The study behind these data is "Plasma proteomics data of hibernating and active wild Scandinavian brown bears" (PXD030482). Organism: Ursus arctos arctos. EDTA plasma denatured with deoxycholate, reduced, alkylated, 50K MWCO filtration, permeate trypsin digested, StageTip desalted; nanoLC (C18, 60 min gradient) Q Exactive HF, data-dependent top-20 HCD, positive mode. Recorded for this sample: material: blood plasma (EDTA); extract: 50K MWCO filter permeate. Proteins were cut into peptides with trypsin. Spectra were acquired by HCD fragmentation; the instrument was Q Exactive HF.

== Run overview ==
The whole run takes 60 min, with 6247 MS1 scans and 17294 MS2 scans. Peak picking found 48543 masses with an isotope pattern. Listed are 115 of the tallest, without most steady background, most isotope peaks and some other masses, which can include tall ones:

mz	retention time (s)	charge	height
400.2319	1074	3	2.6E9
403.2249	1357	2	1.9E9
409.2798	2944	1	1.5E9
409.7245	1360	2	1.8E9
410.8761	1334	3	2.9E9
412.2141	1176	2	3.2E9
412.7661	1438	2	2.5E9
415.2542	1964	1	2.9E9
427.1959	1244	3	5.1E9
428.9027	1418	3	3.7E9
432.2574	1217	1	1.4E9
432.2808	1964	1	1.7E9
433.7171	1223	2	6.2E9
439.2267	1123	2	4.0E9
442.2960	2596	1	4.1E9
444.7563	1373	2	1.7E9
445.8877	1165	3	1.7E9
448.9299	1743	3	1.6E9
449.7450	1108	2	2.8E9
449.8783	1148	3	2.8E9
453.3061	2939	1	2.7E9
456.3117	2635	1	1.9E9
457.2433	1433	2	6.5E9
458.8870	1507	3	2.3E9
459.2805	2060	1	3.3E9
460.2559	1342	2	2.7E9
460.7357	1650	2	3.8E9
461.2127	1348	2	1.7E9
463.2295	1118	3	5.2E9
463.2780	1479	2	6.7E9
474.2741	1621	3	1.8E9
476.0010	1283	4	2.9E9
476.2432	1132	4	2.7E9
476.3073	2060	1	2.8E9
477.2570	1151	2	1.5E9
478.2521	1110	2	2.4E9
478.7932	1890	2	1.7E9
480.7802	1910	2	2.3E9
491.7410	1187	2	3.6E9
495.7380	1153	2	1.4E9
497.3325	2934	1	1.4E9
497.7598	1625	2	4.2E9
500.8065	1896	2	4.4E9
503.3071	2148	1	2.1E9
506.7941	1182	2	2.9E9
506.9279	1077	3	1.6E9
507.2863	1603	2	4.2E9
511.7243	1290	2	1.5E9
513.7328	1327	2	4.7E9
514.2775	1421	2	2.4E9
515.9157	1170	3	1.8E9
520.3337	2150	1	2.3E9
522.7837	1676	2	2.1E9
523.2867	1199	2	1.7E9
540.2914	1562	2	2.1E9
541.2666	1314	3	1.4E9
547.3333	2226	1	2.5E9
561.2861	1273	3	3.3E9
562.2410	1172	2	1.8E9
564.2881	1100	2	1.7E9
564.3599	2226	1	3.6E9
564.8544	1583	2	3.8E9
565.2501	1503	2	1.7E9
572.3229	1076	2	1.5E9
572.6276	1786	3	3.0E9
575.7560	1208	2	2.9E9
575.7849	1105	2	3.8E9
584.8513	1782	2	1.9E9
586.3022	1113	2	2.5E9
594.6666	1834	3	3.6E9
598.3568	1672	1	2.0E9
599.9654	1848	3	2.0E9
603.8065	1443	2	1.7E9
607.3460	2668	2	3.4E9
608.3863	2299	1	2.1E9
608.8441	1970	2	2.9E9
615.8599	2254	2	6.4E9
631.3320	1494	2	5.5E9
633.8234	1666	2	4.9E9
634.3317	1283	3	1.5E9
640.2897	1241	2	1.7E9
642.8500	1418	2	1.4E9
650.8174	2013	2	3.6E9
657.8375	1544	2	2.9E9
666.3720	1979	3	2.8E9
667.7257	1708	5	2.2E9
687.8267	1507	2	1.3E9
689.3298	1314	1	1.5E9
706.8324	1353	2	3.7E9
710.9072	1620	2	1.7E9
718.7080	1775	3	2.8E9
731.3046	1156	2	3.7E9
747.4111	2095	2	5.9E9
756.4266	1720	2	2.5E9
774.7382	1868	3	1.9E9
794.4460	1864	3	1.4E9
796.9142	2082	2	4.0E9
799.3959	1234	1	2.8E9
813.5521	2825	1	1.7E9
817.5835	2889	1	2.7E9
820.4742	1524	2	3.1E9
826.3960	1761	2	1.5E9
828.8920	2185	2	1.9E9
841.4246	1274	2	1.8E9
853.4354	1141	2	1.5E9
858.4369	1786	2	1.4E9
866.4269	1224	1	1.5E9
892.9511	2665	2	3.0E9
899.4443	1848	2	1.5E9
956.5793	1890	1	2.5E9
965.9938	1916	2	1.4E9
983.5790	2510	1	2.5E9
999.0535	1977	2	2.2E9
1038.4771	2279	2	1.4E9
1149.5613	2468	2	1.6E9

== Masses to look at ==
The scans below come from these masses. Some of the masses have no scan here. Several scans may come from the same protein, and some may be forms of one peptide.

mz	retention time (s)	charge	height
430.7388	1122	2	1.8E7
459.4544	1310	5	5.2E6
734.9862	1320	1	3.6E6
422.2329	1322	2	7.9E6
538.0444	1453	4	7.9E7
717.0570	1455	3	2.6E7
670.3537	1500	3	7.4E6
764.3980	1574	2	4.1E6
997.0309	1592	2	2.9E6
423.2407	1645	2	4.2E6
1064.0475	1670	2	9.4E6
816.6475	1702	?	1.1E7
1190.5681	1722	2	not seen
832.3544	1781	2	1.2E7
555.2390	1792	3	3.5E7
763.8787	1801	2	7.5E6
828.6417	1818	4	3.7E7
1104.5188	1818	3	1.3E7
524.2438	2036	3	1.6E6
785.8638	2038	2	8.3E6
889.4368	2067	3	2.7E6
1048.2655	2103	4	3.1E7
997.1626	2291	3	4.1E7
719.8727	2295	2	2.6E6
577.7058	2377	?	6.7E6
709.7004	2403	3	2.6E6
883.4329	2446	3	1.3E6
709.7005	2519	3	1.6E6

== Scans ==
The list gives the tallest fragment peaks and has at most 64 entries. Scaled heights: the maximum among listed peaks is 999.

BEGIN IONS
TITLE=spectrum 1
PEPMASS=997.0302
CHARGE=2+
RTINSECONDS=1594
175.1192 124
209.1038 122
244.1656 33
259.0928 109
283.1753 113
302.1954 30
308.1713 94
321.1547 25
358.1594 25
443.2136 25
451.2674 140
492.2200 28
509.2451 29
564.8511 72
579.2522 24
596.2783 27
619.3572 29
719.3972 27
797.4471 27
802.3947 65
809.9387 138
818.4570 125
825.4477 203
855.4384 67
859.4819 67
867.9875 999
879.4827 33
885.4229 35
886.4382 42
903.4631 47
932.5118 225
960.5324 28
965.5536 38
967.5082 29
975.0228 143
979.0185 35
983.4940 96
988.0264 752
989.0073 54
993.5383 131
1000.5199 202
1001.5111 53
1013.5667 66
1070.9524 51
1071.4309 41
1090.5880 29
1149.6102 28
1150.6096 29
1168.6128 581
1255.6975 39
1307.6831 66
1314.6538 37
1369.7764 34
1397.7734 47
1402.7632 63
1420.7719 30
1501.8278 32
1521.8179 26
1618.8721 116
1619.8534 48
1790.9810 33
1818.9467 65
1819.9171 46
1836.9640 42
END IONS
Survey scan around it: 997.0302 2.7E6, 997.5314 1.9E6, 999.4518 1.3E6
Proposed peptide: EEVPTLRPAPPPISGGGYR
Estimated confidence: almost certain, 99%
Alternatives: none found
Protein: Fibrinogen beta chain (FGB, A0A8M1FDK5, Ursus maritimus)
What each peak is:
867.9875  y17++
988.0264  parent-H2O++
1168.6128  y12
932.5118  y18++
825.4477  b7
1000.5199  y10
809.9387  y16-NH3++
993.5383  b9
818.4570  y16++
175.1192  y1
1618.8721  y16-NH3
259.0928  b2
983.4940  y10-NH3
859.4819  y17-NH3++
1307.6831  y13-NH3
1818.9467  b18
1397.7734  b13
903.4631  y9
886.4382  y9-NH3
1420.7719  y14-NH3
509.2451  y5
1090.5880  b10
1150.6096  y12-H2O
492.2200  y5-NH3
596.2783  y6
797.4471  a7
719.3972  y14++
1521.8179  y15-NH3
358.1594  b3
321.1547  y2-NH3
579.2522  y6-NH3

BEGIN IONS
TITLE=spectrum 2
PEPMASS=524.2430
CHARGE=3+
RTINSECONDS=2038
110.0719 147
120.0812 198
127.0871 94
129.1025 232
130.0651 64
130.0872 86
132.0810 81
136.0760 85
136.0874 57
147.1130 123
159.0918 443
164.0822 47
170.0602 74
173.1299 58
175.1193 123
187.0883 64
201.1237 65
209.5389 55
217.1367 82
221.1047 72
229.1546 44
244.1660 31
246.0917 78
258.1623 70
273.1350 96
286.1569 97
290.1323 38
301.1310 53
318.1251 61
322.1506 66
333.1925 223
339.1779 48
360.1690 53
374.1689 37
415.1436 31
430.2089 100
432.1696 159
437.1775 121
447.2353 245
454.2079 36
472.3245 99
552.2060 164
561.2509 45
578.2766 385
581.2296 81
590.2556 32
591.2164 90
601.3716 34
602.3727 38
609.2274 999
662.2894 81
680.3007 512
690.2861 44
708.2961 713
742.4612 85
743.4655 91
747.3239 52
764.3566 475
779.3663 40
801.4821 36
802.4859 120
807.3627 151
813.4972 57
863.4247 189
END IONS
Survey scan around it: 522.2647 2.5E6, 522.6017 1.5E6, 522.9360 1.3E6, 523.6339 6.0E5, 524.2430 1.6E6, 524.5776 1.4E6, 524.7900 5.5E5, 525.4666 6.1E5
Proposed peptide: [Delta:H(2)C(2)]-HGTDDGVVWMNWK
Estimated confidence: highly likely, 85%
Alternatives: none found
Protein: Fibrinogen beta chain (FGB, A0A8M1FDK5, Ursus maritimus)
What each peak is:
609.2274  b6
708.2961  b7
680.3007  a7
764.3566  y5
159.0918  imm. W
578.2766  y4
447.2353  y3
129.1025  y1-H2O
333.1925  y2
863.4247  y6
552.2060  b5
432.1696  internal WMN
807.3627  b8
110.0719  imm. H
147.1130  y1
437.1775  b4
430.2089  y3-NH3
286.1569  internal VW
273.1350  internal NW-CO
591.2164  b6-H2O
130.0872  y1-NH3
581.2296  a6
246.0917  internal MN
221.1047  b2
258.1623  internal VW-CO
322.1506  b3
318.1251  internal WM
136.0874  a1
301.1310  internal NW
747.3239  y5-NH3
164.0822  b1
561.2509  y4-NH3
690.2861  b7-H2O
779.3663  a8
290.1323  internal WM-CO
374.1689  y5-NH3++

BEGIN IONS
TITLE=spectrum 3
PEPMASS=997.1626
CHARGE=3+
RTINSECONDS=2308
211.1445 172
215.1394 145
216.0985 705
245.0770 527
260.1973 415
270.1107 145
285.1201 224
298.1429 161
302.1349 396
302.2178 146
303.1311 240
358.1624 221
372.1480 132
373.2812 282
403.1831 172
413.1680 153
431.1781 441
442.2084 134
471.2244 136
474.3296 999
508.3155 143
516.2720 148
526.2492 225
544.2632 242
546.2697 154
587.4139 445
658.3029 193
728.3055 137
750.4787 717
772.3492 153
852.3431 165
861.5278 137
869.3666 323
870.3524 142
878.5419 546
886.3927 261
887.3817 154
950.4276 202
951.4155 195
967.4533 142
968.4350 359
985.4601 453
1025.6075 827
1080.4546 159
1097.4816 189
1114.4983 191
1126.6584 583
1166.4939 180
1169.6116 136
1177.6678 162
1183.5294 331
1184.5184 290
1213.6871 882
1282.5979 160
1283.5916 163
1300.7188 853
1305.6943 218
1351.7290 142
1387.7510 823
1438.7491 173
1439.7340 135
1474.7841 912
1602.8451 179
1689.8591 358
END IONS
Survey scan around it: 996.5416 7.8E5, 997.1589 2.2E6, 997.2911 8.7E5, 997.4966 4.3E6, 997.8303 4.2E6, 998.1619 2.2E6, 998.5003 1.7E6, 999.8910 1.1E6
Proposed peptide: SVDELNNNVESVSQSSSSTFQYITLLK
Estimated confidence: almost certain, 99%
Alternatives: none found
Protein: Fibrinogen beta chain (FGB, A0A8M1FDK5, Ursus maritimus)
What each peak is:
474.3296  y4
1474.7841  y13
1213.6871  y10
1300.7188  y11
1025.6075  y8
1387.7510  y12
750.4787  y6
216.0985  internal SQ
1126.6584  y9
878.5419  y7
245.0770  internal DE
985.4601  b9
587.4139  y5
431.1781  b4
260.1973  y2
302.1349  b3
968.4350  b9-NH3
1689.8591  y15
1183.5294  b11-H2O
869.3666  b8-NH3
1184.5184  b11-NH3
373.2812  y3
886.3927  b8
544.2632  b5
303.1311  internal SQS
526.2492  b5-H2O
285.1201  internal SQS-H2O
358.1624  internal DEL
658.3029  b6
1114.4983  b10
1097.4816  b10-NH3
1602.8451  y14
403.1831  a4
1283.5916  b12-H2O M+1
1282.5979  b12-H2O
413.1680  b4-H2O
772.3492  b7
215.1394  internal IT
967.4533  b9-H2O
471.2244  internal ELNN
442.2084  internal NNNV

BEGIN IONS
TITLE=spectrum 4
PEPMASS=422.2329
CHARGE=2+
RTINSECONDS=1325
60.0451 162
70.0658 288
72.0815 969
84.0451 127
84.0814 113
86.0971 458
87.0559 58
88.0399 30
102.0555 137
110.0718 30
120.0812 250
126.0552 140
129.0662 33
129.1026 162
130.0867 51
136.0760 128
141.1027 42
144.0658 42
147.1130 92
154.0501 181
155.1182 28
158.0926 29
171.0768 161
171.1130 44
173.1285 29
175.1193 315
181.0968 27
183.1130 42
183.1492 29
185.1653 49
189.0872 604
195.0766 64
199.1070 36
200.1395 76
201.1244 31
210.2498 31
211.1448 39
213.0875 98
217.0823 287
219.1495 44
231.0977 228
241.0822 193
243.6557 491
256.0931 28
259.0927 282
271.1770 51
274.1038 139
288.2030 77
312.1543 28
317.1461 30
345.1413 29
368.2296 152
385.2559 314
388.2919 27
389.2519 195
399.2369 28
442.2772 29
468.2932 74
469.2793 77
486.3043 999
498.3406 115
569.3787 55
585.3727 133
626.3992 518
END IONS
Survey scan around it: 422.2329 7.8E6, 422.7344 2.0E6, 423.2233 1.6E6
Compared with scan 1, this peptide measures about 1149.59 Da lighter. Recurring here: scan 1's b2 and y1. Shifted by that mass, divided by the ion's charge: scan 1's y16++ to 243.6557 (y4++ here).
Proposed peptide: EEVPTLR
Estimated confidence: almost certain, 99%
Alternatives: none found
Protein: Fibrinogen beta chain (FGB, A0A8M1FDK5, Ursus maritimus)
What each peak is:
486.3043  y4
72.0815  imm. V
243.6557  y4++
86.0971  imm. L/I
175.1193  y1
70.0658  imm. P
259.0927  b2
231.0977  a2
389.2519  y3
241.0822  b2-H2O
102.0555  a1
585.3727  y5
84.0451  imm. E-H2O
469.2793  y4-NH3
288.2030  y2
468.2932  y4-H2O
271.1770  y2-NH3
171.1130  internal PT-CO
199.1070  internal PT
158.0926  y1-NH3
181.0968  internal PT-H2O

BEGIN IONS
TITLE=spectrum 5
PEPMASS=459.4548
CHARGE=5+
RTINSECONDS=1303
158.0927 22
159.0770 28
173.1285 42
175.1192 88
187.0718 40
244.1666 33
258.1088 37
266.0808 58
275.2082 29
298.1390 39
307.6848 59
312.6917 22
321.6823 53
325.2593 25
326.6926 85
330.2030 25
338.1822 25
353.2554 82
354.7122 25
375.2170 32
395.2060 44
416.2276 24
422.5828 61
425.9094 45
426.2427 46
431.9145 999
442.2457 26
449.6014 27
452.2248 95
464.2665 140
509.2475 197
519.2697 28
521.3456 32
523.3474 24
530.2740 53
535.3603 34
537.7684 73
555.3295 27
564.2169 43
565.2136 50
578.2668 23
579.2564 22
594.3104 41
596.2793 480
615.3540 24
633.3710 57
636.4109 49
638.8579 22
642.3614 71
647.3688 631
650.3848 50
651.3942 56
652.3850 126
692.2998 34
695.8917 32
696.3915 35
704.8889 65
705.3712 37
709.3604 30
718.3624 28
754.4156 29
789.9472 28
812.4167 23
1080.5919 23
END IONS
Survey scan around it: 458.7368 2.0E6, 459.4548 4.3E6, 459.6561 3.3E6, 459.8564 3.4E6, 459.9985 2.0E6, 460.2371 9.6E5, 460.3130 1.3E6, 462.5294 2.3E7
Against scan 1, this peptide measures about 300.19 Da heavier. The peaks in common include scan 1's y1, y5 and y6.
Proposed peptide: KREEVPTLRP[Oxidation]APPPISGGGYR
Estimated confidence: about even, 55%
Alternatives: KREEVP[Oxidation]TLRPAPPPISGGGYR [less likely, 15%]
These differ only in where the modification sits.
Protein: Fibrinogen beta chain (FGB, A0A8M1FDK5, Ursus maritimus), if the peptide is right
What each peak is for the first candidate:
431.9145  b11+++
647.3688  b11++
596.2793  y6
509.2475  y5
464.2665  b12+++
452.2248  y4
175.1192  y1
642.3614  b5
321.6823  b5++
395.2060  y3
696.3915  b12++ M+1
695.8917  b12++
709.3604  y7
555.3295  b9++
338.1822  y2
578.2668  y6-H2O
579.2564  y6-NH3
638.8579  b11-NH3++
158.0927  y1-NH3

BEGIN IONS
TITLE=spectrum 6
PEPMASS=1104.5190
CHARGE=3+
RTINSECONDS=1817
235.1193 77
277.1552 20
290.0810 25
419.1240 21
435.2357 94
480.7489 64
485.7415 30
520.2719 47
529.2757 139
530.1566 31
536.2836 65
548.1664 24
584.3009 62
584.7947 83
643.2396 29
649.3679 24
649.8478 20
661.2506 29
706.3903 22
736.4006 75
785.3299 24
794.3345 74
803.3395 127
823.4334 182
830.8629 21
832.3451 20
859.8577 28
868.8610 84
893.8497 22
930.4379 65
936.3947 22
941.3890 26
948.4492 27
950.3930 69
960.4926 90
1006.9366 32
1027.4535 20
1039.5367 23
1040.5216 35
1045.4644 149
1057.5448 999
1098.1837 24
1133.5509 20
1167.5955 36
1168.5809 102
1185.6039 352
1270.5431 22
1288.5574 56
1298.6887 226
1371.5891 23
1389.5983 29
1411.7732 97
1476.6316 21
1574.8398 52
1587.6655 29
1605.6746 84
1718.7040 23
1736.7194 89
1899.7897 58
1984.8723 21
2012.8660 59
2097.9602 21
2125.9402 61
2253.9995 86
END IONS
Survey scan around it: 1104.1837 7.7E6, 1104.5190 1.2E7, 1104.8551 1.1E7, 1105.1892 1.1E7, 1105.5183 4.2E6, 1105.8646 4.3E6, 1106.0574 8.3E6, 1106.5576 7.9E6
Proposed peptide: EC[Carbamidomethyl]EEIIRN[Deamidated]GGETSEMYLIQPHSSITPYR via the M+1 peak
Estimated confidence: highly likely, 90%
Alternatives: none found
Protein: Fibrinogen beta chain (FGB, A0A8M1FDK5, Ursus maritimus)
What each peak is:
1057.5448  y9
1185.6039  y10
1298.6887  y11
823.4334  y7
1045.4644  b8
529.2757  y9++
803.3395  b14++
1168.5809  y10-NH3
1411.7732  y12
435.2357  y3
960.4926  y8
1736.7194  b15
2253.9995  b19
868.8610  b15++
1605.6746  b14
584.7947  y10-NH3++
235.1193  internal PH
736.4006  y6
794.3345  b14-H2O++
950.3930  b16++
930.4379  b7
536.2836  y4
480.7489  y8++
584.3009  y10-H2O++
2125.9402  b18
2012.8660  b17
1899.7897  b16
1288.5574  b11
1574.8398  y13
520.2719  y9-H2O++
1167.5955  y10-H2O
1040.5216  y9-NH3
1006.9366  b17++
530.1566  b4-H2O
1389.5983  b12
643.2396  b5-H2O
661.2506  b5
1587.6655  b14-H2O
859.8577  b15-H2O++
941.3890  b16-H2O++
290.0810  b2
1098.1837  parent-H2O+++
548.1664  b4
649.3679  y5
1039.5367  y9-H2O
1718.7040  b15-H2O
1371.5891  b12-H2O
1270.5431  b11-H2O
706.3903  y12++
419.1240  b3
2097.9602  a18
1476.6316  b13
1984.8723  a17
1133.5509  y20++
649.8478  y11++
277.1552  internal YL
1027.4535  b8-H2O

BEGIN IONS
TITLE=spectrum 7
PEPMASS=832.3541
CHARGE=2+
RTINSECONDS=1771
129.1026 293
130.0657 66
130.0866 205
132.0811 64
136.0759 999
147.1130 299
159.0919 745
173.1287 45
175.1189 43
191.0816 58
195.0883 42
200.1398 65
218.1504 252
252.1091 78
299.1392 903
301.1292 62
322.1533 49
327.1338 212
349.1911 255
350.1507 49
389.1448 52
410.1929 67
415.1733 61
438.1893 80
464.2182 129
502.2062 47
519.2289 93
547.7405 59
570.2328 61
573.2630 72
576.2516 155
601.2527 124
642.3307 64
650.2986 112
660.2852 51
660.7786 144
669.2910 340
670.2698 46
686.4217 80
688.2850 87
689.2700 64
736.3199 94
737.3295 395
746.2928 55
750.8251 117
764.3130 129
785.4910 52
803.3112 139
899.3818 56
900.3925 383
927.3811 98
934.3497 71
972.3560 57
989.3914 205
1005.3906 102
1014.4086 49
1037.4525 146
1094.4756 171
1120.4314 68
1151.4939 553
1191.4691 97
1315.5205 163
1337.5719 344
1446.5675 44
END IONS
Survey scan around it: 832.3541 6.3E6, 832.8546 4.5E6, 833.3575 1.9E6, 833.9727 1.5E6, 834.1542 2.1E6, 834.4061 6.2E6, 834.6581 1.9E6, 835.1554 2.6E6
Proposed peptide: YYWGGHYSWDMAK
Estimated confidence: almost certain, 99%
Alternatives: none found
Protein: Fibrinogen beta chain (FGB, A0A8M1FDK5, Ursus maritimus)
What each peak is:
136.0759  imm. Y
299.1392  a2
159.0919  imm. W
1151.4939  y10
737.3295  y6
900.3925  y7
1337.5719  y11
669.2910  y11++
147.1130  y1
129.1026  y1-H2O
349.1911  y3
218.1504  y2
327.1338  b2
130.0866  y1-NH3
1094.4756  y9
1315.5205  b10
576.2516  y10++
1037.4525  y8
660.7786  y11-NH3++
764.3130  b6
464.2182  y4
750.8251  y12++
650.2986  y5
927.3811  b7
736.3199  a6
519.2289  y8++
438.1893  internal WGGH
252.1091  internal GGH
200.1398  y2-H2O
301.1292  internal HY
415.1733  internal GGHY
570.2328  b4
547.7405  y9++
899.3818  a7
389.1448  internal SWD
660.2852  y11-H2O++
1014.4086  b8
350.1507  internal YW
322.1533  internal YW-CO
1446.5675  b11
195.0883  internal GH

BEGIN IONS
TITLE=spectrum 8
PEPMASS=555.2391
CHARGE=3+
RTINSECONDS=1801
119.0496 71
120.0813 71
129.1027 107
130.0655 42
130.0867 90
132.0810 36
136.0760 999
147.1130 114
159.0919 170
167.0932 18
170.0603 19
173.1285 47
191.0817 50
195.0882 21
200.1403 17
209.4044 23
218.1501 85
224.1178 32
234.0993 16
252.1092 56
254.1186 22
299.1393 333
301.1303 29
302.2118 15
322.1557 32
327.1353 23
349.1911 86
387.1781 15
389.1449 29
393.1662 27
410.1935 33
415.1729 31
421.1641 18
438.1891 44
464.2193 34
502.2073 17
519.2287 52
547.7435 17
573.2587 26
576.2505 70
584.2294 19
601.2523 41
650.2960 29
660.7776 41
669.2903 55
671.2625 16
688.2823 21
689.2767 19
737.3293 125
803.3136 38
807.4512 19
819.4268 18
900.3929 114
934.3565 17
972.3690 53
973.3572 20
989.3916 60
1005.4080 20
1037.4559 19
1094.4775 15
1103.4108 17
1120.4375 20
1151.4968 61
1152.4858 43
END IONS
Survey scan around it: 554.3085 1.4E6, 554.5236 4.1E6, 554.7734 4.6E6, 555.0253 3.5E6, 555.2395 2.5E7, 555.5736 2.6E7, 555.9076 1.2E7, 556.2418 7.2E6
The same neutral mass as scan 7, in a different charge state and at about the same time. The peaks in common include scan 7's y7, y8, y8++, y9, y9++, y10, y10++ and y11++.
Proposed peptide: YYWGGHYSWDMAK
Estimated confidence: almost certain, 99%
Alternatives: none found
Protein: Fibrinogen beta chain (FGB, A0A8M1FDK5, Ursus maritimus)
What each peak is:
136.0760  imm. Y
299.1393  a2
159.0919  imm. W
737.3293  y6
147.1130  y1
900.3929  y7
129.1027  y1-H2O
130.0867  y1-NH3
349.1911  y3
218.1501  y2
576.2505  y10++
1151.4968  y10
252.1092  internal GGH
669.2903  y11++
519.2287  y8++
438.1891  internal WGGH
660.7776  y11-NH3++
464.2193  y4
415.1729  internal GGHY
301.1303  internal HY
389.1449  internal SWD
650.2960  y5
327.1353  b2
195.0882  internal GH
1037.4559  y8
167.0932  internal GH-CO
200.1403  y2-H2O
547.7435  y9++
1094.4775  y9

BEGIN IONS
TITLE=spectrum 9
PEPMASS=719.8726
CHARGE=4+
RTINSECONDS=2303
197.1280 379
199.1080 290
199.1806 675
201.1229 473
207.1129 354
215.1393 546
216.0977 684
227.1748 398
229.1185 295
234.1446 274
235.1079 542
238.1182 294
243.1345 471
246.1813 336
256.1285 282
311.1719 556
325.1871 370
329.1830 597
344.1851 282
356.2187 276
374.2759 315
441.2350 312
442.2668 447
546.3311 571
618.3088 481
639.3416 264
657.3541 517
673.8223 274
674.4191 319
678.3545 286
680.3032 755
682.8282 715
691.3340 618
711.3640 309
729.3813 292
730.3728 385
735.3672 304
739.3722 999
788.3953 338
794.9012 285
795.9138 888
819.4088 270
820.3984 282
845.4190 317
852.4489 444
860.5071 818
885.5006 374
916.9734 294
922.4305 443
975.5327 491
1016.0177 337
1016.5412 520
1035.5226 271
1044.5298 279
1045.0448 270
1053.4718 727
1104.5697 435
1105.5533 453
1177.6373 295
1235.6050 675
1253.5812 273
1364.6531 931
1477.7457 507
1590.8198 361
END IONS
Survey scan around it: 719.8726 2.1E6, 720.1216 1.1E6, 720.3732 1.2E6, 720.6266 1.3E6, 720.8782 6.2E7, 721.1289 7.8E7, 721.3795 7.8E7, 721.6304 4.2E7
Proposed peptide: ISQLTNMGPTELLIEMEDWKGDKVK via the M+1 peak
Estimated confidence: almost certain, 99%
Alternatives: none found
Protein: Fibrinogen beta chain (FGB, A0A8M1FDK5, Ursus maritimus)
What each peak is:
739.3722  y12++
1364.6531  y11
795.9138  y13++
860.5071  y7
682.8282  y11++
216.0977  internal SQ
199.1806  internal LL-CO
1235.6050  y10
329.1830  b3
546.3311  y5
311.1719  b3-H2O
215.1393  internal LT
657.3541  b6
1477.7457  y12
975.5327  y8
618.3088  y10++
201.1229  b2
243.1345  internal EL
442.2668  b4
852.4489  y14++
1104.5697  y9
227.1748  internal LL
730.3728  y12-H2O++
197.1280  internal LT-H2O
1590.8198  y13
788.3953  b7
1016.0177  y17++
246.1813  y2
674.4191  y6
845.4190  b8
374.2759  y3
441.2350  internal PTEL
238.1182  internal GPT-H2O
916.9734  y15++
199.1080  internal PT
256.1285  internal GPT
1044.5298  y18++
356.2187  internal ELL
673.8223  y11-H2O++
1035.5226  y18-H2O++
639.3416  b6-H2O

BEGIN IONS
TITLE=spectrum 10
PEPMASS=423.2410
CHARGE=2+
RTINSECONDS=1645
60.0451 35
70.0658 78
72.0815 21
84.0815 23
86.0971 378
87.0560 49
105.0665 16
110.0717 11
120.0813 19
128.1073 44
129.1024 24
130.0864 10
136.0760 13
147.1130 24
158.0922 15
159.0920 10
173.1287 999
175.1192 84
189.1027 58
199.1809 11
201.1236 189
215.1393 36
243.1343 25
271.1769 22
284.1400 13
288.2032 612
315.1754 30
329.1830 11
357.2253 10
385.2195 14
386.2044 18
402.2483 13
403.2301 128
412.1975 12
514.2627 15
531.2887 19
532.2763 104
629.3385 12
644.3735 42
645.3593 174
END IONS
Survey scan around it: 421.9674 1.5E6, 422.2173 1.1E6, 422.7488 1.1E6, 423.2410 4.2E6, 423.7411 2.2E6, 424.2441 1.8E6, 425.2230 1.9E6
Proposed peptide: SILEN[Deamidated]LR
Estimated confidence: almost certain, 98%
Alternatives: none found
Protein: Fibrinogen beta chain (FGB, A0A8M1FDK5, Ursus maritimus)
What each peak is:
173.1287  a2
288.2032  y2
86.0971  imm. L/I
201.1236  b2
645.3593  y5
403.2301  y3
532.2763  y4
175.1192  y1
215.1393  internal LE-CO
60.0451  a1
243.1343  internal LE
271.1769  y2-NH3
386.2044  y3-NH3
158.0922  y1-NH3
514.2627  y4-H2O
385.2195  y3-H2O

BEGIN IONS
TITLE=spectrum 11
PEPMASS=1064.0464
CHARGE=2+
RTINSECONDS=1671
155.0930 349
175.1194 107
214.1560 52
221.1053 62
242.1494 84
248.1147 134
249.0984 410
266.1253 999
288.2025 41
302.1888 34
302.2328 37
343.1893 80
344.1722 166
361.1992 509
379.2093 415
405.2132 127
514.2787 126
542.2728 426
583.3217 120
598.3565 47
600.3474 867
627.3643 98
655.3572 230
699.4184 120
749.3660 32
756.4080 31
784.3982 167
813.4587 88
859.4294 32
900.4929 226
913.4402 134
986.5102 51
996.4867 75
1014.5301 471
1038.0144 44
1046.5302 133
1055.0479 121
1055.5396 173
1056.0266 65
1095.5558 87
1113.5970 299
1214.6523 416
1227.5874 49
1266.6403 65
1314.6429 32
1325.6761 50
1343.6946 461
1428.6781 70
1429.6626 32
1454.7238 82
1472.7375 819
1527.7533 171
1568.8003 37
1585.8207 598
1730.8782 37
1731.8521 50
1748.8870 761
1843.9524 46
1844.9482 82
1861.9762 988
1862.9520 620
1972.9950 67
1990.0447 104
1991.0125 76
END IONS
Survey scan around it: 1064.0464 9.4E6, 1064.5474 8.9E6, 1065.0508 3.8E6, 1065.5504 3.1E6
Proposed peptide: HQLYIEETVNSNVPTNLR
Estimated confidence: almost certain, 99%
Alternatives: none found
Protein: Fibrinogen beta chain (FGB, A0A8M1FDK5, Ursus maritimus)
What each peak is:
266.1253  b2
1861.9762  y16
600.3474  y5
1472.7375  y13
1748.8870  y15
1585.8207  y14
361.1992  b3-H2O
1014.5301  y9
1343.6946  y12
542.2728  b4
1214.6523  y11
379.2093  b3
249.0984  b2-NH3
1113.5970  y10
655.3572  b5
900.4929  y8
1055.5396  parent-NH3++
1527.7533  b13
784.3982  b6
913.4402  b7
248.1147  b2-H2O
405.2132  internal QLY
514.2787  a4
1055.0479  parent-H2O++
699.4184  y6
583.3217  y5-NH3
175.1194  y1
1990.0447  y17
627.3643  a5
813.4587  y7
1095.5558  b9-H2O
242.1494  internal QL
1454.7238  y13-H2O
1844.9482  y16-NH3
996.4867  b8-H2O
1428.6781  b12
1972.9950  y17-NH3
214.1560  internal QL-CO
986.5102  y17-H2O++
1731.8521  y15-NH3
1325.6761  y12-H2O
1843.9524  y16-H2O
288.2025  y2
1730.8782  y15-H2O
1568.8003  y14-NH3
1314.6429  b11
756.4080  a6

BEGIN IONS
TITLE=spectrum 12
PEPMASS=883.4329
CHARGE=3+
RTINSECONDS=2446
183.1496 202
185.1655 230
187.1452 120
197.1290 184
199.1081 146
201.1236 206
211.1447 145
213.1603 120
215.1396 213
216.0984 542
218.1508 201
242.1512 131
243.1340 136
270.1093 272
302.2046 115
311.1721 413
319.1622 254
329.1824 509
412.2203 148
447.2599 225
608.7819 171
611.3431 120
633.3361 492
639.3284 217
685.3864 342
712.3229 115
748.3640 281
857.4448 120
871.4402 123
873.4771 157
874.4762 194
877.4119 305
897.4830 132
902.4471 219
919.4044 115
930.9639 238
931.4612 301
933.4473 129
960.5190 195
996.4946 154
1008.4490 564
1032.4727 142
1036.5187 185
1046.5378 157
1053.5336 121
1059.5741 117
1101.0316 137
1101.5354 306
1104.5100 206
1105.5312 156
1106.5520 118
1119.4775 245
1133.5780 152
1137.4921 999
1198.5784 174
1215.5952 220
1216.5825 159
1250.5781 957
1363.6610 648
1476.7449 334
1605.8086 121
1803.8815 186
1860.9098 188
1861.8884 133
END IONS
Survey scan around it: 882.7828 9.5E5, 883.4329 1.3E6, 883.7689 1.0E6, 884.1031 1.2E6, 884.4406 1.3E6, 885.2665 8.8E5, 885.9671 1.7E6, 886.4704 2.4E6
Proposed peptide: ISQLTNMGPTELLIEMEDWKGDK
Estimated confidence: highly likely, 90%
Alternatives: none found
Protein: Fibrinogen beta chain (FGB, A0A8M1FDK5, Ursus maritimus)
What each peak is:
1137.4921  y9
1250.5781  y10
1363.6610  y11
1008.4490  y8
216.0984  internal SQ
329.1824  b3
633.3361  y5
311.1721  b3-H2O
1476.7449  y12
877.4119  y7
931.4612  y16++ M+1
748.3640  y6
319.1622  y3
1119.4775  y9-H2O
930.9639  y16++
447.2599  y4
1215.5952  y21-H2O++
902.4471  y15++
215.1396  internal LT
201.1236  b2
1860.9098  y16
1803.8815  y15
197.1290  internal LT-H2O
199.1081  internal PT
243.1340  internal EL
242.1512  internal QL
187.1452  internal LT-CO

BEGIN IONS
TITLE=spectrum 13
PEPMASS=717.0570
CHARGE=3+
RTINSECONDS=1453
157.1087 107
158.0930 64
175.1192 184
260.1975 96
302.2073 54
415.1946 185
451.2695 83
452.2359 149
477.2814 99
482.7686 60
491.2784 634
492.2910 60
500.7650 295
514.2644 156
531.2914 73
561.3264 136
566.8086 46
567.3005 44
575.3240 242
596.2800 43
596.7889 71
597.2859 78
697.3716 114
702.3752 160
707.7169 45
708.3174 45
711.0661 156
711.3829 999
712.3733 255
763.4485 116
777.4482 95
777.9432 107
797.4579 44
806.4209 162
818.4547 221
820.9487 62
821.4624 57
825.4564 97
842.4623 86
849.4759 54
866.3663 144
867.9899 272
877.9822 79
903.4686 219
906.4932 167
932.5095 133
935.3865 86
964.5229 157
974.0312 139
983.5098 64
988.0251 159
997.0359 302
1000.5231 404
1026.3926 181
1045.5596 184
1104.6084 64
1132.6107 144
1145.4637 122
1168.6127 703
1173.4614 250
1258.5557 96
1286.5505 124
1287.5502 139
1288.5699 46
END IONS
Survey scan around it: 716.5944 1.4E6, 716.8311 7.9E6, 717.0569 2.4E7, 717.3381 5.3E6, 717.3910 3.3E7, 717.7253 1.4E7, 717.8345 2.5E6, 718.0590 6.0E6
Compared with scan 1, the neutral mass is about 156.10 Da heavier. Shared peaks include scan 1's y1, y6, y9, y10, y12, y16++, y17++ and y18++. Moved by the same mass: scan 1's b2 to 415.1946 (b3 here), b3 to 514.2644 (b4 here).
Proposed peptide: REEVPTLRPAPPPISGGGYR
Estimated confidence: almost certain, 99%
Alternatives: none found
Protein: Fibrinogen beta chain (FGB, A0A8M1FDK5, Ursus maritimus)
What each peak is:
711.3829  parent-NH3+++
1168.6127  y12
491.2784  b8++
1000.5231  y10
997.0359  y19++
500.7650  y10++
867.9899  y17++
575.3240  b10++
818.4547  y16++
903.4686  y9
415.1946  b3
175.1192  y1
906.4932  b18++
806.4209  y8
988.0251  b19++
964.5229  b8-NH3
514.2644  b4
452.2359  y9++
1132.6107  b10-NH3
932.5095  y18++
777.9432  b14++ M+1
157.1087  y1-H2O
825.4564  b7
777.4482  b14++
877.9822  b17++
531.2914  b9-NH3++
158.0930  y1-NH3
482.7686  b8-NH3++
849.4759  b16++
566.8086  b10-NH3++
797.4579  a7
596.2800  y6

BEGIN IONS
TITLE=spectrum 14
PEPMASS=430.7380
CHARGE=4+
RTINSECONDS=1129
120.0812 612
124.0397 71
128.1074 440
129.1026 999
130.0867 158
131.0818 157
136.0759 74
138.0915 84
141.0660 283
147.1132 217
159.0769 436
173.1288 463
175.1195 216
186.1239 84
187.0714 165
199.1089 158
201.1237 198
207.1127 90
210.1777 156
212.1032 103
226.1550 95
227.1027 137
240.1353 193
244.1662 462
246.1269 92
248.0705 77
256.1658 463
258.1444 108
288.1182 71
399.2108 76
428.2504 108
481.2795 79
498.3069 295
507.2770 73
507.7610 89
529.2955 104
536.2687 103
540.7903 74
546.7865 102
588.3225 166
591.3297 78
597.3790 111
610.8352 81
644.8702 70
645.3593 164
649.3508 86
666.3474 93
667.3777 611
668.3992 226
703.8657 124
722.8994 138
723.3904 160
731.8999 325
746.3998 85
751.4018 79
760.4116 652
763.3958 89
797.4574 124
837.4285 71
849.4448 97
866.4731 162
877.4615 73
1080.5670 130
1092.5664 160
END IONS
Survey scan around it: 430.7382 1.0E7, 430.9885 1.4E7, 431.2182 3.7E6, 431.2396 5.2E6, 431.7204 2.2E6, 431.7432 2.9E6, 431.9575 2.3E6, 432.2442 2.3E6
Proposed peptide: none found

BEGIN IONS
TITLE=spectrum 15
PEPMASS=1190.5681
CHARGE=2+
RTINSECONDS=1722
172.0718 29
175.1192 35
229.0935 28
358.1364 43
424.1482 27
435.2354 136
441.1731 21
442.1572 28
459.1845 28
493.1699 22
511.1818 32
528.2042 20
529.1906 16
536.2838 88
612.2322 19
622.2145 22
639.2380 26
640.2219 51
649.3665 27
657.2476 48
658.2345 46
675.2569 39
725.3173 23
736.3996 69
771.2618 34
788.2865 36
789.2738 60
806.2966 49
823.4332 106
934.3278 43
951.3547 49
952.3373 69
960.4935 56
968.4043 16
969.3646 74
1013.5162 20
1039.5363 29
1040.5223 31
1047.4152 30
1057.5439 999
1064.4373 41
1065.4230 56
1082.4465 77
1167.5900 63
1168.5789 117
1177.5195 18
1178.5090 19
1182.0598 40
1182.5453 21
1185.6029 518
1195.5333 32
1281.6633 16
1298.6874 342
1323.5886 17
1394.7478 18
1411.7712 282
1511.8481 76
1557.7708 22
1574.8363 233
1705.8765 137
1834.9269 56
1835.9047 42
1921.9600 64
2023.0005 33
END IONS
Proposed peptide: NGGETSEMYLIQPHSSITPYR
Estimated confidence: almost certain, 99%
Alternatives: none found
Protein: Fibrinogen beta chain (FGB, A0A8M1FDK5, Ursus maritimus)
What each peak is:
1057.5439  y9
1185.6029  y10
1298.6874  y11
1411.7712  y12
1574.8363  y13
1705.8765  y14
435.2354  y3
1168.5789  y10-NH3
823.4332  y7
536.2838  y4
1082.4465  b10
969.3646  b9
736.3996  y6
952.3373  b9-NH3
1921.9600  y16
1167.5900  y10-H2O
789.2738  b8-NH3
1065.4230  b10-NH3
1834.9269  y15
960.4935  y8
806.2966  b8
951.3547  b9-H2O
657.2476  b7-H2O
658.2345  b7-NH3
358.1364  b4
1064.4373  b10-H2O
1182.0598  parent-NH3++
675.2569  b7
788.2865  b8-H2O
175.1192  y1
2023.0005  y17
1195.5333  b11
1040.5223  y9-NH3
1039.5363  y9-H2O
172.0718  b2
459.1845  b5
442.1572  b5-NH3
229.0935  b3
649.3665  y5
441.1731  b5-H2O
528.2042  b6-H2O
1178.5090  b11-NH3
1177.5195  b11-H2O
1394.7478  y12-NH3
1323.5886  b12
1281.6633  y11-NH3
529.1906  b6-NH3

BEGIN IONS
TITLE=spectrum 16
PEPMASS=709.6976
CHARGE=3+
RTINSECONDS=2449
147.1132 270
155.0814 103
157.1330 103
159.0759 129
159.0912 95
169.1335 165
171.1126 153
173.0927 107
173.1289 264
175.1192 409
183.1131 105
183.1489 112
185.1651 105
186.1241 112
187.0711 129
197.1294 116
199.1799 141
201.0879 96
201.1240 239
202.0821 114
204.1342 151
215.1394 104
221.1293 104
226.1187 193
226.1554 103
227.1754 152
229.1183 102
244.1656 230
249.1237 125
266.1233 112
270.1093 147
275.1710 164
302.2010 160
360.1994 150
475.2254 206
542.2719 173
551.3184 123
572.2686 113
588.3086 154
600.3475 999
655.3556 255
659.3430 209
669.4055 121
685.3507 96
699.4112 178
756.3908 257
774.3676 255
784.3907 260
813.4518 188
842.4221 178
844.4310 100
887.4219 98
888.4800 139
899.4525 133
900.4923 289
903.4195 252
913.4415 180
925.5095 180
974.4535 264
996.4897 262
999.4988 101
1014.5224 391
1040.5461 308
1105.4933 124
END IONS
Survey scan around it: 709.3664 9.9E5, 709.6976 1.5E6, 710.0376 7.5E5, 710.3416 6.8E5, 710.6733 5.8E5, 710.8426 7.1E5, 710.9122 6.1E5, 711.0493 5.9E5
Same neutral mass as scan 11, in a different charge state, but 13 min later. Recurring here: scan 11's b6, b7, y1, y5, y6, y7, y8 and y9.
Proposed peptide: HQLYIEETVNSNVPTNLR
Estimated confidence: almost certain, 99%
Alternatives: none found
Protein: Fibrinogen beta chain (FGB, A0A8M1FDK5, Ursus maritimus)
What each peak is:
600.3475  y5
175.1192  y1
1014.5224  y9
900.4923  y8
996.4897  b8-H2O
784.3907  b6
655.3556  b5
813.4518  y7
913.4415  b7
699.4112  y6
542.2719  b4
266.1233  b2

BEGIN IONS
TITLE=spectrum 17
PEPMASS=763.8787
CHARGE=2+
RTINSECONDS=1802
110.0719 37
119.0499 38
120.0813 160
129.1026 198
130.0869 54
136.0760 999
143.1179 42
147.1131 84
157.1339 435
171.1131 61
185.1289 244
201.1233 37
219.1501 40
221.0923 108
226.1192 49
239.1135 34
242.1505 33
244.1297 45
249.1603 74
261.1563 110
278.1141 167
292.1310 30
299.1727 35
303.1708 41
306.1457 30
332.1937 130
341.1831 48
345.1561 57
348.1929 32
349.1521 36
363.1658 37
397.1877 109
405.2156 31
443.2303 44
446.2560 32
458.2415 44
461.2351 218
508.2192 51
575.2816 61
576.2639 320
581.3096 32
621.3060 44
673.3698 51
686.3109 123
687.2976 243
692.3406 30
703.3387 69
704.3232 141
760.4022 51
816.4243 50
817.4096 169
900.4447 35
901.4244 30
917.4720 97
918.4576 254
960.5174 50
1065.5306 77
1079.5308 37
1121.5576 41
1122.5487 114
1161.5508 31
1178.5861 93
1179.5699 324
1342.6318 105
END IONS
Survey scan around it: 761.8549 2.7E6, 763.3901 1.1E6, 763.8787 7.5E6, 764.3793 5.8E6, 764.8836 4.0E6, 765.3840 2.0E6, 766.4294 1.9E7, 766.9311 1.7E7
Proposed peptide: ALYGGFTIQN[Deamidated]EANK
Estimated confidence: almost certain, 98%
Alternatives: none found
Protein: Fibrinogen beta chain (FGB, A0A8M1FDK5, Ursus maritimus)
What each peak is:
136.0760  imm. Y
157.1339  a2
1179.5699  y11
576.2639  y5
918.4576  y8
185.1289  b2
687.2976  y6-NH3
461.2351  y4
129.1026  y1-H2O
817.4096  y7
278.1141  internal YGG
120.0813  imm. F
704.3232  y6
332.1937  y3
686.3109  y6-H2O
1122.5487  y10
261.1563  y2
221.0923  internal YG
1342.6318  y12
147.1131  y1
1065.5306  y9
130.0869  y1-NH3
244.1297  y2-NH3
443.2303  y4-H2O
363.1658  internal GGFT
900.4447  y8-H2O
242.1505  internal IQ
348.1929  b3
1161.5508  y11-H2O
405.2156  b4
692.3406  b7-H2O
306.1457  internal GFT
901.4244  y8-NH3

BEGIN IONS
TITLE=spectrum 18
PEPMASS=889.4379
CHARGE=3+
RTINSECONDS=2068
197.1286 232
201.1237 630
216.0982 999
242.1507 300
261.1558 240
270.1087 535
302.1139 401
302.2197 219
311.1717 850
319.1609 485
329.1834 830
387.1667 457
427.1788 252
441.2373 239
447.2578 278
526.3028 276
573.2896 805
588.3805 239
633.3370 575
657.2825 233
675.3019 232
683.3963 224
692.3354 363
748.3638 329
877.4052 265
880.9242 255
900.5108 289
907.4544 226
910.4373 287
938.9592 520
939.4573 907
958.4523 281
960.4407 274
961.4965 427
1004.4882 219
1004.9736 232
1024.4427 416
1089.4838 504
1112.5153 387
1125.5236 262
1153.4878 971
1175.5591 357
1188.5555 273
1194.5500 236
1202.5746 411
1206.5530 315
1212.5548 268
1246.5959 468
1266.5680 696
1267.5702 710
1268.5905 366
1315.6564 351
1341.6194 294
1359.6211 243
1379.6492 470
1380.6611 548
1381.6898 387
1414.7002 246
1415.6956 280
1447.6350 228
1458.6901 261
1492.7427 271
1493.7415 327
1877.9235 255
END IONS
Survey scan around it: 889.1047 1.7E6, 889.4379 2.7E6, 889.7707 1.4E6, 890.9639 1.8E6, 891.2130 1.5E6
Proposed peptide: ISQLTNMGPTELLIEM[Oxidation]EDWKGDK via the M+2 peak
Estimated confidence: more likely than not, 75%
Alternatives: ISQLTN[Deamidated]MGPTELLIEM[Oxidation]EDWKGDK via the M+1 peak [less likely, 20%]
A deamidated peptide is hard to tell from a heavier isotope of the unmodified one.
Protein: Fibrinogen beta chain (FGB, A0A8M1FDK5, Ursus maritimus)
What each peak is for the first candidate:
1153.4878  y9
939.4573  y16++ M+1
311.1717  b3-H2O
329.1834  b3
1267.5702  y10 M+1
1266.5680  y10
201.1237  b2
633.3370  y5
1380.6611  y11 M+1
938.9592  y16++
1089.4838  y9-CH4SO
319.1609  y3
1379.6492  y11
1024.4427  y8
1202.5746  y10-CH4SO
1381.6898  b13-NH3
1315.6564  y11-CH4SO
748.3638  y6
1493.7415  y12 M+1
910.4373  y15++
447.2578  y4
960.4407  y8-CH4SO
1492.7427  y12
877.4052  y7
441.2373  internal PTEL
1004.4882  y17++

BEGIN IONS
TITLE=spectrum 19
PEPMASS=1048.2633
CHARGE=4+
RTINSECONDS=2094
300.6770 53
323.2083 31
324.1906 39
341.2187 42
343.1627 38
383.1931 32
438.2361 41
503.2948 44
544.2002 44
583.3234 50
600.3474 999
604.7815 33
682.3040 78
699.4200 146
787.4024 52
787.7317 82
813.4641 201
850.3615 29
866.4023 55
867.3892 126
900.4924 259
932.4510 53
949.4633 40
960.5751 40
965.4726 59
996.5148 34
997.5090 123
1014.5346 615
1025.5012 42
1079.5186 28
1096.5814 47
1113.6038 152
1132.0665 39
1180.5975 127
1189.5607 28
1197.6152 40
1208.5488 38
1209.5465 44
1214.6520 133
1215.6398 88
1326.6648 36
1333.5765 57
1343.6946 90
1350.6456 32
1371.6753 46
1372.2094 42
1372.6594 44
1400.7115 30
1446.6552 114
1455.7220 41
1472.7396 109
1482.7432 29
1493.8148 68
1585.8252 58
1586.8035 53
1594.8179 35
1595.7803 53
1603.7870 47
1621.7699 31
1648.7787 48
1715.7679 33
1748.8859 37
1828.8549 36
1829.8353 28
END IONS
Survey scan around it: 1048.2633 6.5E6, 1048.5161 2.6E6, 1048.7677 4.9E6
Proposed peptide: QVIDNENAVNEYSSELEKHQLYIEETVNSNVPTNLR via the M+1 peak
Estimated confidence: highly likely, 85%
Alternatives: none found
Protein: Fibrinogen beta chain (FGB, A0A8M1FDK5, Ursus maritimus)
What each peak is:
600.3474  y5
1014.5346  y9
900.4924  y8
813.4641  y7
1113.6038  y10
699.4200  y6
1214.6520  y11
867.3892  b8-NH3
997.5090  y9-NH3
1472.7396  y13
1343.6946  y12
682.3040  b6-NH3
965.4726  b9-H2O
1585.8252  y14
866.4023  b8-H2O
300.6770  y5++
583.3234  y5-NH3
1096.5814  y10-NH3
1603.7870  y27++
1209.5465  b11-NH3
503.2948  y4
341.2187  b3
438.2361  b4-H2O
1455.7220  y13-NH3
949.4633  b24+++
1197.6152  y11-NH3
324.1906  b3-NH3
1208.5488  b11-H2O
343.1627  internal IDN
1748.8859  y15
1326.6648  y12-NH3
1350.6456  b23-NH3++
323.2083  b3-H2O
1400.7115  y24++
1079.5186  b10-H2O

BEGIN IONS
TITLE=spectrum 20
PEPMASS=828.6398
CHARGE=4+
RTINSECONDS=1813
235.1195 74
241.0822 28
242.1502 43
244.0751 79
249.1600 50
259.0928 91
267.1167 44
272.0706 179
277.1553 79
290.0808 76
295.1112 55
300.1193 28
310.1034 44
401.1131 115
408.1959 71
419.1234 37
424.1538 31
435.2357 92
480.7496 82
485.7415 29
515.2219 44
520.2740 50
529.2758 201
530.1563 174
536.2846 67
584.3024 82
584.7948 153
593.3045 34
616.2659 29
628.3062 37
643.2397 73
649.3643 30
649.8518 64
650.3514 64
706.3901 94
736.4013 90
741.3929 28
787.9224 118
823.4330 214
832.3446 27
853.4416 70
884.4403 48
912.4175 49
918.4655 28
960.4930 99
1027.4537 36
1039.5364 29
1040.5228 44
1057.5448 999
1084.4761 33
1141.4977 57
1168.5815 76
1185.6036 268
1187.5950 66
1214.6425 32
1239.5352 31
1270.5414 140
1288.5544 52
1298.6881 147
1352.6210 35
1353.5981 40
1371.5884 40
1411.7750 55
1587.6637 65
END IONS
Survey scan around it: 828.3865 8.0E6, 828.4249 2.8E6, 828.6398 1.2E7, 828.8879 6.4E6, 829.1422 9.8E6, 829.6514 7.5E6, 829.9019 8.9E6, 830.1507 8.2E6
Proposed peptide: EC[Carbamidomethyl]EEIIRN[Deamidated]GGETSEMYLIQPHSSITPYR via the M+1 peak
Estimated confidence: highly likely, 90%
Alternatives: none found
Protein: Fibrinogen beta chain (FGB, A0A8M1FDK5, Ursus maritimus)
What each peak is:
1057.5448  y9
1185.6036  y10
823.4330  y7
529.2758  y9++
272.0706  b2-H2O
530.1563  b4-H2O
584.7948  y10-NH3++
1298.6881  y11
1270.5414  b11-H2O
787.9224  y13++
401.1131  b3-H2O
960.4930  y8
706.3901  y12++
435.2357  y3
259.0928  internal EE
736.4013  y6
584.3024  y10-H2O++
480.7496  y8++
277.1553  internal YL
290.0808  b2
1168.5815  y10-NH3
235.1195  internal PH
643.2397  b5-H2O
408.1959  internal MYL
853.4416  y14++
536.2846  y4
1587.6637  b14-H2O
649.8518  y11++
650.3514  y11++ M+1
1141.4977  b10-H2O
1411.7750  y12
295.1112  internal MY
1288.5544  b11
249.1600  internal YL-CO
520.2740  y9-H2O++
267.1167  internal MY-CO
1040.5228  y9-NH3
242.1502  internal IQ
1371.5884  b12-H2O
419.1234  b3
1027.4537  b8-H2O
593.3045  y10++
1084.4761  b9-H2O
424.1538  internal EMY
649.3643  y5
1039.5364  y9-H2O
241.0822  internal EE-H2O

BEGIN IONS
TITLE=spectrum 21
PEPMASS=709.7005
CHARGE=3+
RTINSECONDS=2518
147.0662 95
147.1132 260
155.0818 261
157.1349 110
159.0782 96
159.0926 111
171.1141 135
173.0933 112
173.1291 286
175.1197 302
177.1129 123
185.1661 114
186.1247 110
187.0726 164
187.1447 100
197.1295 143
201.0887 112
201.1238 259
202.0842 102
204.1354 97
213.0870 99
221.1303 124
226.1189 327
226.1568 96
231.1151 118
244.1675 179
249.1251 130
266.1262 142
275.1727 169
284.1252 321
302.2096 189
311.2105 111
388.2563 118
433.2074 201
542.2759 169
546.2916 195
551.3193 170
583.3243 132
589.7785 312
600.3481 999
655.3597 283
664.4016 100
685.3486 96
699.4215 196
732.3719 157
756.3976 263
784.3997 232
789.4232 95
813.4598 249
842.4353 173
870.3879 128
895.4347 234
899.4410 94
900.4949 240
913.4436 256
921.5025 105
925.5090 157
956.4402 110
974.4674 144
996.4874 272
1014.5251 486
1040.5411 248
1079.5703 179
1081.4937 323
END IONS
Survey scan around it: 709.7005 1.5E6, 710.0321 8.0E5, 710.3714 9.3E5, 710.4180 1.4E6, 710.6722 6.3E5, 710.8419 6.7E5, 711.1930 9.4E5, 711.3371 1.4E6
The same neutral mass as scan 11, at another charge, but 14 min later. The peaks in common include scan 11's b5, b6, b7, y1, y5, y6, y7 and y8.
Proposed peptide: HQLYIEETVNSNVPTNLR
Estimated confidence: almost certain, 99%
Alternatives: none found
Protein: Fibrinogen beta chain (FGB, A0A8M1FDK5, Ursus maritimus)
What each peak is:
600.3481  y5
175.1197  y1
655.3597  b5
996.4874  b8-H2O
913.4436  b7
813.4598  y7
900.4949  y8
895.4347  b7-H2O
784.3997  b6
699.4215  y6
542.2759  b4
266.1262  b2
583.3243  y5-NH3

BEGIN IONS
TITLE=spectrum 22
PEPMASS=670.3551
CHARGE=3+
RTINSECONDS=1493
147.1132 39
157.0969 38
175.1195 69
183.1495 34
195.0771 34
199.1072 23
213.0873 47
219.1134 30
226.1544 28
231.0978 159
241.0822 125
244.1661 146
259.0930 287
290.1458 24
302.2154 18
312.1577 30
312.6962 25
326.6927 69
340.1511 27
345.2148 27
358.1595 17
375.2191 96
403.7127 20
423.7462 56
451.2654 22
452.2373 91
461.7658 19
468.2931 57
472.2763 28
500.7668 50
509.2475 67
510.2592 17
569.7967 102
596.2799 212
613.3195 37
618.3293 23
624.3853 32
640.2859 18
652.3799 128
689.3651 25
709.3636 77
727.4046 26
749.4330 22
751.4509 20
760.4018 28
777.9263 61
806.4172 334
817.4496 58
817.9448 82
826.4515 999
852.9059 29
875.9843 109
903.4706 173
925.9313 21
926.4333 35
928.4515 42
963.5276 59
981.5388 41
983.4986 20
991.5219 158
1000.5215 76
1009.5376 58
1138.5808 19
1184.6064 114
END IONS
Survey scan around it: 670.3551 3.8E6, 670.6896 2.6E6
Relative to scan 1, the neutral mass is about 16.00 Da heavier. Shared peaks include scan 1's b2, b3, y1, y5, y6, y9 and y10. Shifted by that mass, divided by the ion's charge: scan 1's b9 to 1009.5376, y12 to 1184.6064, y14++ to 727.4046, y16++ to 826.4515, y17++ to 875.9843.
Proposed peptide: EEVPTLRP[Oxidation]APPPISGGGYR
Estimated confidence: more likely than not, 75%
Alternatives: none found
Protein: Fibrinogen beta chain (FGB, A0A8M1FDK5, Ursus maritimus), if the peptide is right
What each peak is:
826.4515  y16++
806.4172  y8
259.0930  b2
596.2799  y6
903.4706  y9
231.0978  a2
991.5219  b9-H2O
652.3799  internal PTLRP[Oxidation]A
241.0822  b2-H2O
1184.6064  y12
875.9843  y17++
452.2373  y9++
817.9448  y16-NH3++
709.3636  y7
1000.5215  y10
175.1195  y1
509.2475  y5
777.9263  y15++
1009.5376  b9
817.4496  y16-H2O++
468.2931  internal PTLR
500.7668  y10++
981.5388  a9
340.1511  b3-H2O
727.4046  y14++
199.1072  internal PT
403.7127  y8++
983.4986  y10-NH3
358.1595  b3

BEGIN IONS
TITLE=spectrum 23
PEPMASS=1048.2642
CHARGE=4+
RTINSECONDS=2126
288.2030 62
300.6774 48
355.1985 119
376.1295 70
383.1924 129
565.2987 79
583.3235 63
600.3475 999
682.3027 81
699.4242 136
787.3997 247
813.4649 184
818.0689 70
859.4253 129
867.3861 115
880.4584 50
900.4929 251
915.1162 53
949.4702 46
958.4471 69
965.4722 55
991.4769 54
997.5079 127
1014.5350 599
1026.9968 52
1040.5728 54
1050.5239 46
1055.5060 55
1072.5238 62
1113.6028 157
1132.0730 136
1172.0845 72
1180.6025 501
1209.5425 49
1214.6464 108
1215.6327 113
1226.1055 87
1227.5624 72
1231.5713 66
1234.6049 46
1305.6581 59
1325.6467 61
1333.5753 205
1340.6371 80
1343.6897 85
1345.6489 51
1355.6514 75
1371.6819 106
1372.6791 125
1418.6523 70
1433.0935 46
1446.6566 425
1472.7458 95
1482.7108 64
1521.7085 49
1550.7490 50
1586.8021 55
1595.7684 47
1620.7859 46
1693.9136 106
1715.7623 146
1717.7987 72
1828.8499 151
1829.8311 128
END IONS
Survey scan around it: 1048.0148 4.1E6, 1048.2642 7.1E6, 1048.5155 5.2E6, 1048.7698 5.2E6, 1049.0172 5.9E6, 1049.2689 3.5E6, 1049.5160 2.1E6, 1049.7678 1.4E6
Proposed peptide: QVIDNENAVNEYSSELEKHQLYIEETVNSNVPTNLR via the M+1 peak
Estimated confidence: about even, 50%
Alternatives: QVIDNENAVN[Deamidated]EYSSELEKHQLYIEETVNSNVPTNLR [less likely, 25%]
Protein: Fibrinogen beta chain (FGB, A0A8M1FDK5, Ursus maritimus), if the peptide is right
What each peak is for the first candidate:
600.3475  y5
1014.5350  y9
900.4929  y8
813.4649  y7
1113.6028  y10
699.4242  y6
997.5079  y9-NH3
867.3861  b8-NH3
1214.6464  y11
1472.7458  y13
1343.6897  y12
682.3027  b6-NH3
583.3235  y5-NH3
288.2030  y2
965.4722  b9-H2O
1209.5425  b11-NH3
300.6774  y5++
949.4702  b24+++

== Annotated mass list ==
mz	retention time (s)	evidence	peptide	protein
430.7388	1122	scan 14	unassigned	-
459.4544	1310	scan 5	KREEVPTLRP[Oxidation]APPPISGGGYR (uncertain)	FGB, if the peptide is right
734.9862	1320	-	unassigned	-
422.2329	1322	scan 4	EEVPTLR	FGB
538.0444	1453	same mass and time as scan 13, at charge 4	REEVPTLRPAPPPISGGGYR	FGB
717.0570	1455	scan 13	REEVPTLRPAPPPISGGGYR	FGB
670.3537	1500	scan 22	EEVPTLRP[Oxidation]APPPISGGGYR (uncertain)	FGB, if the peptide is right
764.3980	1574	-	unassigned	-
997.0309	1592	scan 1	EEVPTLRPAPPPISGGGYR	FGB
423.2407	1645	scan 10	SILEN[Deamidated]LR	FGB
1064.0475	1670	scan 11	HQLYIEETVNSNVPTNLR	FGB
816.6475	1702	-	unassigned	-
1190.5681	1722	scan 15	NGGETSEMYLIQPHSSITPYR	FGB
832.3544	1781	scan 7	YYWGGHYSWDMAK	FGB
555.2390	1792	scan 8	YYWGGHYSWDMAK	FGB
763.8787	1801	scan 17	ALYGGFTIQN[Deamidated]EANK	FGB
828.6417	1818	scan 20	EC[Carbamidomethyl]EEIIRN[Deamidated]GGETSEMYLIQPHSSITPYR via the M+1 peak	FGB
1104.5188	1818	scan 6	EC[Carbamidomethyl]EEIIRN[Deamidated]GGETSEMYLIQPHSSITPYR via the M+1 peak	FGB
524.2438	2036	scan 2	[Delta:H(2)C(2)]-HGTDDGVVWMNWK	FGB
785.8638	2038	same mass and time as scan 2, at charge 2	[Delta:H(2)C(2)]-HGTDDGVVWMNWK	FGB
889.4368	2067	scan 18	ISQLTNMGPTELLIEM[Oxidation]EDWKGDK via the M+2 peak (uncertain)	FGB
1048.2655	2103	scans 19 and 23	QVIDNENAVNEYSSELEKHQLYIEETVNSNVPTNLR via the M+1 peak	FGB
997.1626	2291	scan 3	SVDELNNNVESVSQSSSSTFQYITLLK	FGB
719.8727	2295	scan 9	ISQLTNMGPTELLIEMEDWKGDKVK via the M+1 peak	FGB
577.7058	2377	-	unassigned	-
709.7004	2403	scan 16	HQLYIEETVNSNVPTNLR	FGB
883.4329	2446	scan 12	ISQLTNMGPTELLIEMEDWKGDK	FGB
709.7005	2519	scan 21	HQLYIEETVNSNVPTNLR	FGB

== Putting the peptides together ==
- Scans 1, 2, 3, 4, 6, 7, 8, 9, 10, 11, 12, 13, 15, 16, 17, 18, 19, 20 and 21: 14 peptides of Fibrinogen beta chain (FGB, A0A8M1FDK5, Ursus maritimus). These scans cover residues 134-153, 207-233, 242-277, 281-287, 321-348, 410-448 and 527-552 of its 572 residues. Scans 5, 22 and 23 may belong here too.